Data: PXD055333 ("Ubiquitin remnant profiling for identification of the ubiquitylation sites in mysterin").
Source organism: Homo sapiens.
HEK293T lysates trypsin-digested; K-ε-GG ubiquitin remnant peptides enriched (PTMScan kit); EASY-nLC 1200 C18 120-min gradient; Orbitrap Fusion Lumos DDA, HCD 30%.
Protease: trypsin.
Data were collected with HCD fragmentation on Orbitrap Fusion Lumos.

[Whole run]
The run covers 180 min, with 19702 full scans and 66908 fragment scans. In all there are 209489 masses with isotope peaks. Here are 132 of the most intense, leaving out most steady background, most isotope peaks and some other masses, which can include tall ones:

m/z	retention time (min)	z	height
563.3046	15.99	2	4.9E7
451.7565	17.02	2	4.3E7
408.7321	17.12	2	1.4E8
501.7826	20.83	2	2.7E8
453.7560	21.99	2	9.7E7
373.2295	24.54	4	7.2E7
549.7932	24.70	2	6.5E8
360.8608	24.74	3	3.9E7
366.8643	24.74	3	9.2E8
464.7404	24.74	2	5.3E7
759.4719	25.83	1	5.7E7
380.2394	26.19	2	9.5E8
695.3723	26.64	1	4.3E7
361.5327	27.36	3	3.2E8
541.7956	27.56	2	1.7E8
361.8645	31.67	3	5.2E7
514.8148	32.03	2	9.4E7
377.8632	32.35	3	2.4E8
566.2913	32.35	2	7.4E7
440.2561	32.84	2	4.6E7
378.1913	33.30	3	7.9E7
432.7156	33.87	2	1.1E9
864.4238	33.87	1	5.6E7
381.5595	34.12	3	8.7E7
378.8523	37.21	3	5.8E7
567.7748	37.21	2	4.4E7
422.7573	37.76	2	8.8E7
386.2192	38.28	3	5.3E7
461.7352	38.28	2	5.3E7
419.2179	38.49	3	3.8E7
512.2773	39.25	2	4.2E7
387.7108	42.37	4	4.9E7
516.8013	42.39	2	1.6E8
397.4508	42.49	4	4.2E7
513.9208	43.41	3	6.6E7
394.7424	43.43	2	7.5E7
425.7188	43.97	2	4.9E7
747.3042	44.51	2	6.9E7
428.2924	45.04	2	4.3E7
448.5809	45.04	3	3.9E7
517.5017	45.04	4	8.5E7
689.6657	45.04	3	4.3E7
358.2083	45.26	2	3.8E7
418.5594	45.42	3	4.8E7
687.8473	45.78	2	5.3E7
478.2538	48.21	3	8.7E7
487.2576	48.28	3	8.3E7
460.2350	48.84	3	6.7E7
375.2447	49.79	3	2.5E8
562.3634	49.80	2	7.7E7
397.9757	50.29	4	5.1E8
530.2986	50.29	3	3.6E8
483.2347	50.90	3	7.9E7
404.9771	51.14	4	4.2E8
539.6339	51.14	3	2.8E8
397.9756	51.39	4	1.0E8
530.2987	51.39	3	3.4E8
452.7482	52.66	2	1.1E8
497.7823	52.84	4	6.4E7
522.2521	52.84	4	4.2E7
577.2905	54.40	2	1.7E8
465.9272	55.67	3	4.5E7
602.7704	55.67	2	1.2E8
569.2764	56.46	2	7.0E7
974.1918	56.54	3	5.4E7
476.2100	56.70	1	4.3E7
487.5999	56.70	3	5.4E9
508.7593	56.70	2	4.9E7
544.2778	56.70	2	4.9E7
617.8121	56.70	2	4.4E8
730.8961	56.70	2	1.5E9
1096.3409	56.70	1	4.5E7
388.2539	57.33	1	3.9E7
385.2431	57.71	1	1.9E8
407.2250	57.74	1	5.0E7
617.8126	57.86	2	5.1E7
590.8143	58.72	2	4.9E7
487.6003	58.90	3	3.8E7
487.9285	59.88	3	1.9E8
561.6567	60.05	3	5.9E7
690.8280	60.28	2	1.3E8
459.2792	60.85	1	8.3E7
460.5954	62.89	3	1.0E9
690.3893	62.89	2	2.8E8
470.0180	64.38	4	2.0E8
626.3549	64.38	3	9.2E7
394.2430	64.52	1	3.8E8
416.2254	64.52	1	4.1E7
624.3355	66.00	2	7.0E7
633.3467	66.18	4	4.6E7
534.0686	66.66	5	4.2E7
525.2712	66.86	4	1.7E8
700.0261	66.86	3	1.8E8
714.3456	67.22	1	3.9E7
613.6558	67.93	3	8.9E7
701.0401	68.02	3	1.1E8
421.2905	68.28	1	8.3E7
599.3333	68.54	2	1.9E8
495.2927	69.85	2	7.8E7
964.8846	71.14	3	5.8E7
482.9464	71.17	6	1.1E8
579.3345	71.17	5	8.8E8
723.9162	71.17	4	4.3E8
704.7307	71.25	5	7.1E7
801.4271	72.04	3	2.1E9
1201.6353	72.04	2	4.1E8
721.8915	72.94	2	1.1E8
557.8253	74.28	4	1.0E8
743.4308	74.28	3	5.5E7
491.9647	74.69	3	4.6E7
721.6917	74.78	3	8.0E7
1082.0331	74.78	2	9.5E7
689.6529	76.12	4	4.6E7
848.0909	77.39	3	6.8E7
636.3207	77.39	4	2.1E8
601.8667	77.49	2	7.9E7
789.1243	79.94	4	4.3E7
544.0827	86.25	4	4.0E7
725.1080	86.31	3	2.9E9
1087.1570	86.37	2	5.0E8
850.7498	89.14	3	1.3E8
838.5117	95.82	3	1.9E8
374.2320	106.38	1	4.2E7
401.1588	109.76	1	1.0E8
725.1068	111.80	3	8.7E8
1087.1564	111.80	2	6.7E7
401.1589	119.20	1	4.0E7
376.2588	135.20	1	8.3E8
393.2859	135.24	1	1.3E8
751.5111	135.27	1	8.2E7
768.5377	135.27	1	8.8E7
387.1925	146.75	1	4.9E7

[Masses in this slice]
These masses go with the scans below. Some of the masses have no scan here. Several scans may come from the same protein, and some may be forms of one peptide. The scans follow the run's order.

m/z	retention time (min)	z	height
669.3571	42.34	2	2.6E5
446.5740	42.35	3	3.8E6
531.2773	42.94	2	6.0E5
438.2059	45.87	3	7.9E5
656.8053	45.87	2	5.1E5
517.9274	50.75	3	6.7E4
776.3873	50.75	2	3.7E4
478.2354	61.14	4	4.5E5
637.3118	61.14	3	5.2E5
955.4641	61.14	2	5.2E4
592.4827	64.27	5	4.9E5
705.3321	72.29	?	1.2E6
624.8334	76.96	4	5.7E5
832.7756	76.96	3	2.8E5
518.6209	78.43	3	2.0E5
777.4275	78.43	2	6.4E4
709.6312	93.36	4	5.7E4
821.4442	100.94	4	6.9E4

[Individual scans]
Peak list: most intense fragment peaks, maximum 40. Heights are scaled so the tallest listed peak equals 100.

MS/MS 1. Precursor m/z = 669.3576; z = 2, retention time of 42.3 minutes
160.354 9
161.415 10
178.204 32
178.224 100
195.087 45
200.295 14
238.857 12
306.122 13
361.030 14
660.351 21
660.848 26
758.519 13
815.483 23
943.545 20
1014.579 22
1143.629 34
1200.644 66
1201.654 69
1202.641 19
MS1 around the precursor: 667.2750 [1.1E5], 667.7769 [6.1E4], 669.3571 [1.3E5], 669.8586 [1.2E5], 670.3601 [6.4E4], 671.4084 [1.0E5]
Likeliest peptide: HGEAQVK[GG]IWR
How sure: 99%
Alternative assignments: none found
Interpreted peaks:
160.354 9 = ?
161.415 10 = ?
178.204 32 = ?
178.224 100 = ?
195.087 45 = b2
200.295 14 = ?
238.857 12 = ?
306.122 13 = b3-H2O
361.030 14 = ?
660.351 21 = precursor-H2O++
660.848 26 = precursor-NH3++
758.519 13 = ?
815.483 23 = y5
943.545 20 = y6
1014.579 22 = y7
1143.629 34 = y8
1200.644 66 = y9
1201.654 69 = y9 iso1
1202.641 19 = ?

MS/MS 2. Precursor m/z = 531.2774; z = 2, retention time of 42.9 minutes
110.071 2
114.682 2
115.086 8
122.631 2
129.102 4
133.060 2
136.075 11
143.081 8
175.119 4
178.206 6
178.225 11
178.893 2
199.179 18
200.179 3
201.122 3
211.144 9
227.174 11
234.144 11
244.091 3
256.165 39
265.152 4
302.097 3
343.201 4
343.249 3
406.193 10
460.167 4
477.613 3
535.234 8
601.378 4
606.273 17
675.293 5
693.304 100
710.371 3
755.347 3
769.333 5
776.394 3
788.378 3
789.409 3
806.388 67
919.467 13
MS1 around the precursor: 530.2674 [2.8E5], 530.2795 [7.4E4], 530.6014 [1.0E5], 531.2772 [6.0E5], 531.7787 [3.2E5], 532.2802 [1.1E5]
Likeliest peptide: AAIISAEGDSK
How sure: 99%
Alternative assignments: none found
Interpreted peaks:
110.071 2 = ?
114.682 2 = ?
115.086 8 = a2
122.631 2 = ?
129.102 4 = y1-H2O
133.060 2 = ?
136.075 11 = ?
143.081 8 = b2
175.119 4 = ?
178.206 6 = ?
178.225 11 = ?
178.893 2 = ?
199.179 18 = II-CO internal
200.179 3 = ?
201.122 3 = IS internal
211.144 9 = ?
227.174 11 = II internal
234.144 11 = y2
244.091 3 = ?
256.165 39 = b3
265.152 4 = ?
302.097 3 = EGD internal
343.201 4 = ?
343.249 3 = ?
406.193 10 = y4
460.167 4 = ?
477.613 3 = ?
535.234 8 = y5
601.378 4 = ?
606.273 17 = y6
675.293 5 = y7-H2O
693.304 100 = y7
710.371 3 = ?
755.347 3 = ?
769.333 5 = ?
776.394 3 = ?
788.378 3 = y8-H2O
789.409 3 = ?
806.388 67 = y8
919.467 13 = y9

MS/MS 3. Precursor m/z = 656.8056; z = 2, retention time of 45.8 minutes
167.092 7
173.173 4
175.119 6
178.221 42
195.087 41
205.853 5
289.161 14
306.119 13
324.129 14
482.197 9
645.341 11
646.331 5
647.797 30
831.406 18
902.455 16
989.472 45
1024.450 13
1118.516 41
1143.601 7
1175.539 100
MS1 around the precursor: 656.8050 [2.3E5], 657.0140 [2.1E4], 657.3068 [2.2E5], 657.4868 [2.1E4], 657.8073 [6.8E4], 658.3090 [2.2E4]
Likeliest peptide: HGESAWNLENR
How sure: 99%
Alternative assignments: none found
Interpreted peaks:
167.092 7 = a2
173.173 4 = ?
175.119 6 = y1
178.221 42 = ?
195.087 41 = b2
205.853 5 = ?
289.161 14 = y2
306.119 13 = b3-H2O
324.129 14 = b3
482.197 9 = b5
645.341 11 = ?
646.331 5 = ?
647.797 30 = precursor-H2O++
831.406 18 = y6
902.455 16 = ?
989.472 45 = y8
1024.450 13 = b9
1118.516 41 = y9
1143.601 7 = ?
1175.539 100 = y10

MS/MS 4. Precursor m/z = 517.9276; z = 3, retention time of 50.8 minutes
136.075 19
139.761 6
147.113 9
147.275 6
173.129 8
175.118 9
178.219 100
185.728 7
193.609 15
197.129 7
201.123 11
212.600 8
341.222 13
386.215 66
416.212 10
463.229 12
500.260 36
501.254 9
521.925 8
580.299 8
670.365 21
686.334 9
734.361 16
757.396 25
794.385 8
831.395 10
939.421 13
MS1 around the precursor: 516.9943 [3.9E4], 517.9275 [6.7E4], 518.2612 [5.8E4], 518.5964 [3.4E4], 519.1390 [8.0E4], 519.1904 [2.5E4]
Likeliest peptide: GK[GG]YGQFSGLNPGGR
How sure: 99%
Alternative assignments: none found
Interpreted peaks:
136.075 19 = immonium Y
139.761 6 = ?
147.113 9 = ?
147.275 6 = ?
173.129 8 = ?
175.118 9 = y1
178.219 100 = ?
185.728 7 = ?
193.609 15 = y4++
197.129 7 = ?
201.123 11 = ?
212.600 8 = ?
341.222 13 = ?
386.215 66 = y4
416.212 10 = ?
463.229 12 = b3
500.260 36 = y5
501.254 9 = ?
521.925 8 = ?
580.299 8 = ?
670.365 21 = y7
686.334 9 = ?
734.361 16 = ?
757.396 25 = y8
794.385 8 = ?
831.395 10 = ?
939.421 13 = b8

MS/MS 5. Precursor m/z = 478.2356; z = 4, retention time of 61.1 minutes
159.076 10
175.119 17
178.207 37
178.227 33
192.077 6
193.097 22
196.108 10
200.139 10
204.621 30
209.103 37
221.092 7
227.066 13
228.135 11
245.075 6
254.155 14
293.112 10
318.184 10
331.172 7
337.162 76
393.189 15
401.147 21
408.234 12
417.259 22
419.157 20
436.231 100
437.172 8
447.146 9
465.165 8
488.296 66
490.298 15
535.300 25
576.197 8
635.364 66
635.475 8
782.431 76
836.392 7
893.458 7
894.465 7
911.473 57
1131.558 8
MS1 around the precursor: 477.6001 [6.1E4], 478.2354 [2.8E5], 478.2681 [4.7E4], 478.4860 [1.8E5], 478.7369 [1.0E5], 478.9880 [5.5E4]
Likeliest peptide: AHQVVEDGYEFFAK[GG]R
How sure: 99%
Alternative assignments: none found
Interpreted peaks:
159.076 10 = ?
175.119 17 = y1
178.207 37 = ?
178.227 33 = ?
192.077 6 = ?
193.097 22 = GY-CO internal
196.108 10 = ?
200.139 10 = QV-CO internal
204.621 30 = ?
209.103 37 = b2
221.092 7 = GY internal
227.066 13 = ?
228.135 11 = QV internal
245.075 6 = ?
254.155 14 = ?
293.112 10 = YE internal
318.184 10 = y4++
331.172 7 = ?
337.162 76 = b3
393.189 15 = ?
401.147 21 = ?
408.234 12 = a4
417.259 22 = y2
419.157 20 = ?
436.231 100 = b4
437.172 8 = ?
447.146 9 = ?
465.165 8 = EDGY internal
488.296 66 = y3
490.298 15 = ?
535.300 25 = b5
576.197 8 = ?
635.364 66 = y4
635.475 8 = ?
782.431 76 = y5
836.392 7 = b8
893.458 7 = y6-H2O
894.465 7 = y6-H2O iso1
911.473 57 = y6
1131.558 8 = y8

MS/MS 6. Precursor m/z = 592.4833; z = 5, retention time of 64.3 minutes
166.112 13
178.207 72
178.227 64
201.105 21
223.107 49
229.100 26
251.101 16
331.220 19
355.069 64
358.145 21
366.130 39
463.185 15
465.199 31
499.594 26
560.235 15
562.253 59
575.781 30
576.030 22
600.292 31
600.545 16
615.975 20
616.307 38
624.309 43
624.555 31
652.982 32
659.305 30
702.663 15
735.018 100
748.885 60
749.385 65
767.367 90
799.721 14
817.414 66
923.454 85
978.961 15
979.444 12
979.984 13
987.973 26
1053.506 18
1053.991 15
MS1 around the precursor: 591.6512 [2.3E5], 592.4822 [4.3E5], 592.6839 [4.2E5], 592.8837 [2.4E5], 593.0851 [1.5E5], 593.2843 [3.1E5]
Likeliest peptide: SYDVPPPPMEPDHPFYSNISK[GG]DRR
How sure: 99%
Alternative assignments: none found
Interpreted peaks:
166.112 13 = y2++
178.207 72 = ?
178.227 64 = ?
201.105 21 = PM-CO internal
223.107 49 = a2
229.100 26 = PM internal
251.101 16 = b2
331.220 19 = y2
355.069 64 = ?
358.145 21 = PME internal
366.130 39 = b3
463.185 15 = ?
465.199 31 = b4
499.594 26 = y11+++
560.235 15 = ?
562.253 59 = b5
575.781 30 = ?
576.030 22 = ?
600.292 31 = ?
600.545 16 = ?
615.975 20 = y14+++
616.307 38 = y14+++ iso1
624.309 43 = ?
624.555 31 = ?
652.982 32 = ?
659.305 30 = b6
702.663 15 = y16+++
735.018 100 = y17+++
748.885 60 = y11++
749.385 65 = y11++ iso1
767.367 90 = y18+++
799.721 14 = y19+++
817.414 66 = y12++
923.454 85 = y14++
978.961 15 = y15-H2O++
979.444 12 = ?
979.984 13 = ?
987.973 26 = y15++
1053.506 18 = y16++
1053.991 15 = ?

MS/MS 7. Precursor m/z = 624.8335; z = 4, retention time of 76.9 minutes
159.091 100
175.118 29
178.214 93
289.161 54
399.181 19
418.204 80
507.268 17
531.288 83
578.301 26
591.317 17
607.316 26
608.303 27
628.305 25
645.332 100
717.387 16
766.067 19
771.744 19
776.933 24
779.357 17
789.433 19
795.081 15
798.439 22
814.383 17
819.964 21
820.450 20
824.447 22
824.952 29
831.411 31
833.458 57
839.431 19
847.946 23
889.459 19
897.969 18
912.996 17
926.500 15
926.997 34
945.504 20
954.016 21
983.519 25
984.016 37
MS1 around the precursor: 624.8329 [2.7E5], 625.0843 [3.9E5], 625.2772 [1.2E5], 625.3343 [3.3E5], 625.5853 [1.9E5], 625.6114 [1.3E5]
Against scan 3, the neutral mass is about 1183.71 Da heavier. Recurring here: scan 3's y1, y2 and y6.
Likeliest peptide: [Acetyl]-AAYK[GG]LVLIRHGESAWNLENR
How sure: 90%
Alternative assignments: none found
Interpreted peaks:
159.091 100 = immonium W
175.118 29 = y1
178.214 93 = ?
289.161 54 = y2
399.181 19 = ?
418.204 80 = y3
507.268 17 = ?
531.288 83 = y4
578.301 26 = ?
591.317 17 = ?
607.316 26 = ?
608.303 27 = ?
628.305 25 = y5-NH3
645.332 100 = y5
717.387 16 = ?
766.067 19 = ?
771.744 19 = ?
776.933 24 = ?
779.357 17 = ?
789.433 19 = b13-NH3++
795.081 15 = ?
798.439 22 = ?
814.383 17 = y6-NH3
819.964 21 = ?
820.450 20 = ?
824.447 22 = b14-H2O++
824.952 29 = b14-NH3++
831.411 31 = y6
833.458 57 = b14++
839.431 19 = y14-NH3++
847.946 23 = y14++
889.459 19 = ?
897.969 18 = ?
912.996 17 = ?
926.500 15 = b15++
926.997 34 = ?
945.504 20 = y16-NH3++
954.016 21 = y16++
983.519 25 = b16++
984.016 37 = b16++ iso1

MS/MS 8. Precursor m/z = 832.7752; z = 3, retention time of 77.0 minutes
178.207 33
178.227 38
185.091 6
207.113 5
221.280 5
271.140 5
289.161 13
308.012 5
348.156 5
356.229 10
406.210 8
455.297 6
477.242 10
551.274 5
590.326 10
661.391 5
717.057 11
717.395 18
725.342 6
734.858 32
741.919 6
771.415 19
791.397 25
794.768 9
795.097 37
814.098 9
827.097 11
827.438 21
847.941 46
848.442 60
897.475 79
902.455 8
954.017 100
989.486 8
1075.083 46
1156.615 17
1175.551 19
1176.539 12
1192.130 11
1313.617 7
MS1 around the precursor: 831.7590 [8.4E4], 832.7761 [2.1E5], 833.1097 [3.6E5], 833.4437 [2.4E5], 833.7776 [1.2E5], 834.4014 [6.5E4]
The same neutral mass as scan 7, at another charge and at about the same time. Recurring here: that scan's y2, y14++ and y16++.
Likeliest peptide: [Acetyl]-AAYK[GG]LVLIRHGESAWNLENR
How sure: 99%
Alternative assignments: none found
Interpreted peaks:
178.207 33 = ?
178.227 38 = ?
185.091 6 = b2
207.113 5 = ?
221.280 5 = ?
271.140 5 = ?
289.161 13 = y2
308.012 5 = ?
348.156 5 = b3
356.229 10 = K[GG]L internal
406.210 8 = YK[GG] internal
455.297 6 = K[GG]LV internal
477.242 10 = ?
551.274 5 = ?
590.326 10 = ?
661.391 5 = b10++
717.057 11 = y17+++
717.395 18 = y17+++ iso1
725.342 6 = ?
734.858 32 = y12++
741.919 6 = ?
771.415 19 = y18+++
791.397 25 = y13++
794.768 9 = ?
795.097 37 = y19+++
814.098 9 = ?
827.097 11 = precursor-NH3+++
827.438 21 = precursor-NH3+++ iso1
847.941 46 = y14++
848.442 60 = y14++ iso1
897.475 79 = y15++
902.455 8 = y7
954.017 100 = y16++
989.486 8 = y8
1075.083 46 = y17++
1156.615 17 = y18++
1175.551 19 = y10
1176.539 12 = ?
1192.130 11 = y19++
1313.617 7 = ?

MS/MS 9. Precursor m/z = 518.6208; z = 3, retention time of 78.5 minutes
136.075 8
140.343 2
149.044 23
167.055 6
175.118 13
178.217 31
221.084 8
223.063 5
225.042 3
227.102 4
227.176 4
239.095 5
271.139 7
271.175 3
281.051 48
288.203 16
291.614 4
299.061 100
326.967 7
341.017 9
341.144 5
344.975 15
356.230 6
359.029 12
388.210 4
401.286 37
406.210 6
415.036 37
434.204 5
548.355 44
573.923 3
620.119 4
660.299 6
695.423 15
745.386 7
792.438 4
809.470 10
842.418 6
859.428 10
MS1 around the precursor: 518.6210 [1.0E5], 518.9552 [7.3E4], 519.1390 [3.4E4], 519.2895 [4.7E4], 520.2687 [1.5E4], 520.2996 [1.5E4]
Likeliest peptide: IK[GG]YPENFFLLR
How sure: 99%
Alternative assignments: none found
Interpreted peaks:
136.075 8 = immonium Y
140.343 2 = ?
149.044 23 = ?
167.055 6 = ?
175.118 13 = y1
178.217 31 = ?
221.084 8 = ?
223.063 5 = ?
225.042 3 = ?
227.102 4 = ?
227.176 4 = ?
239.095 5 = ?
271.139 7 = ?
271.175 3 = y2-NH3
281.051 48 = ?
288.203 16 = y2
291.614 4 = ?
299.061 100 = ?
326.967 7 = ?
341.017 9 = ?
341.144 5 = PEN internal
344.975 15 = ?
356.230 6 = b2
359.029 12 = ?
388.210 4 = ?
401.286 37 = y3
406.210 6 = ?
415.036 37 = ?
434.204 5 = ?
548.355 44 = y4
573.923 3 = ?
620.119 4 = ?
660.299 6 = ?
695.423 15 = y5
745.386 7 = b5
792.438 4 = y6-NH3
809.470 10 = y6
842.418 6 = ?
859.428 10 = b6

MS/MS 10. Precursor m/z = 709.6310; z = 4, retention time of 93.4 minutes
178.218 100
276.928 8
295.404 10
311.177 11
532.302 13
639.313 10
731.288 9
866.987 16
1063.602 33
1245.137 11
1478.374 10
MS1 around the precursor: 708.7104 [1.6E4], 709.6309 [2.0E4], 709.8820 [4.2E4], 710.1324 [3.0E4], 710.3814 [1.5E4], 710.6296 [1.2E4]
Likeliest peptide: ISQPSDINTFSLVEQLPGK[GG]LLEHR
How sure: 60%
Alternative assignments: none found
Interpreted peaks:
178.218 100 = ?
276.928 8 = ?
295.404 10 = ?
311.177 11 = b3-H2O
532.302 13 = y8++
639.313 10 = ?
731.288 9 = ?
866.987 16 = y14++
1063.602 33 = y8
1245.137 11 = y21-H2O++
1478.374 10 = ?

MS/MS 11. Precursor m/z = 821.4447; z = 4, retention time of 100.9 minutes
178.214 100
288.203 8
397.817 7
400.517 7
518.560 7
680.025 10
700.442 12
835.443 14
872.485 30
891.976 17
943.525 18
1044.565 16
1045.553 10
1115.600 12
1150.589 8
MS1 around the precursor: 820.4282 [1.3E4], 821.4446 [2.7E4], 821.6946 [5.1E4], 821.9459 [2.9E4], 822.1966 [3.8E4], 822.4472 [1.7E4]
Likeliest peptide: KAAIISAEGDSK[GG]AAELIANSLATAGDGLIELR
How sure: 55%
Alternative assignments: K[GG]AAIISAEGDSKAAELIANSLATAGDGLIELR (35%)
Interpreted peaks for the first candidate:
178.214 100 = ?
288.203 8 = y2
397.817 7 = ?
400.517 7 = ?
518.560 7 = ?
680.025 10 = ?
700.442 12 = y6
835.443 14 = b16++
872.485 30 = y8
891.976 17 = b17++
943.525 18 = y9
1044.565 16 = y10
1045.553 10 = ?
1115.600 12 = y11
1150.589 8 = ?

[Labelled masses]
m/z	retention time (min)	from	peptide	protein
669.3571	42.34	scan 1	HGEAQVK[GG]IWR	PGAM1 (or a close relative)
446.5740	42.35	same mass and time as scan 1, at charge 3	HGEAQVK[GG]IWR	PGAM1 (or a close relative)
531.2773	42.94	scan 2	AAIISAEGDSK	PHB1
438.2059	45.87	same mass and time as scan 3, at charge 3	HGESAWNLENR	PGAM1
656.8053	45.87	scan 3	HGESAWNLENR	PGAM1
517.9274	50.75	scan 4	GK[GG]YGQFSGLNPGGR	PPP1CA
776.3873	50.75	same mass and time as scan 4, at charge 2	GK[GG]YGQFSGLNPGGR	PPP1CA
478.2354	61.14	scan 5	AHQVVEDGYEFFAK[GG]R	PPP1CA (or a close relative)
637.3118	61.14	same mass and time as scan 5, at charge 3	AHQVVEDGYEFFAK[GG]R	PPP1CA (or a close relative)
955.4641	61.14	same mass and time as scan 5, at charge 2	AHQVVEDGYEFFAK[GG]R	PPP1CA (or a close relative)
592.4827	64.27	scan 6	SYDVPPPPMEPDHPFYSNISK[GG]DRR	PGAM1 (or a close relative)
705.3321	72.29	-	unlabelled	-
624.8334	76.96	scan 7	[Acetyl]-AAYK[GG]LVLIRHGESAWNLENR	PGAM1
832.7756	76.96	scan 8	[Acetyl]-AAYK[GG]LVLIRHGESAWNLENR	PGAM1
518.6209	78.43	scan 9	IK[GG]YPENFFLLR	PPP1CA (or a close relative)
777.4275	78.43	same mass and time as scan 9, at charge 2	IK[GG]YPENFFLLR	PPP1CA (or a close relative)
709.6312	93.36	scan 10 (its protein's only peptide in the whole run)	ISQPSDINTFSLVEQLPGK[GG]LLEHR (uncertain)	PIK3C2B, if the peptide is right (rests on one peptide)
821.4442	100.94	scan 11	KAAIISAEGDSK[GG]AAELIANSLATAGDGLIELR (site uncertain)	PHB1

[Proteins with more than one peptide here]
- Scans 1, 3, 6, 7 and 8: 4 peptides of Phosphoglycerate mutase 1 (PGAM1, P18669). These scans cover residues 2-21, 107-116 and 118-141 of its 254 residues. 2 of the peptides could also come from a close relative.
- Scans 2 and 11: 2 peptides of Prohibitin 1 (PHB1, P35232). These scans cover residues 208-239 of its 272 residues.
- Scans 4, 5 and 9: 3 peptides of Serine/threonine-protein phosphatase PP1-alpha catalytic subunit (PPP1CA, P62136). These scans cover residues 112-122, 247-261 and 304-317 of its 330 residues. 2 of the peptides could also come from a close relative.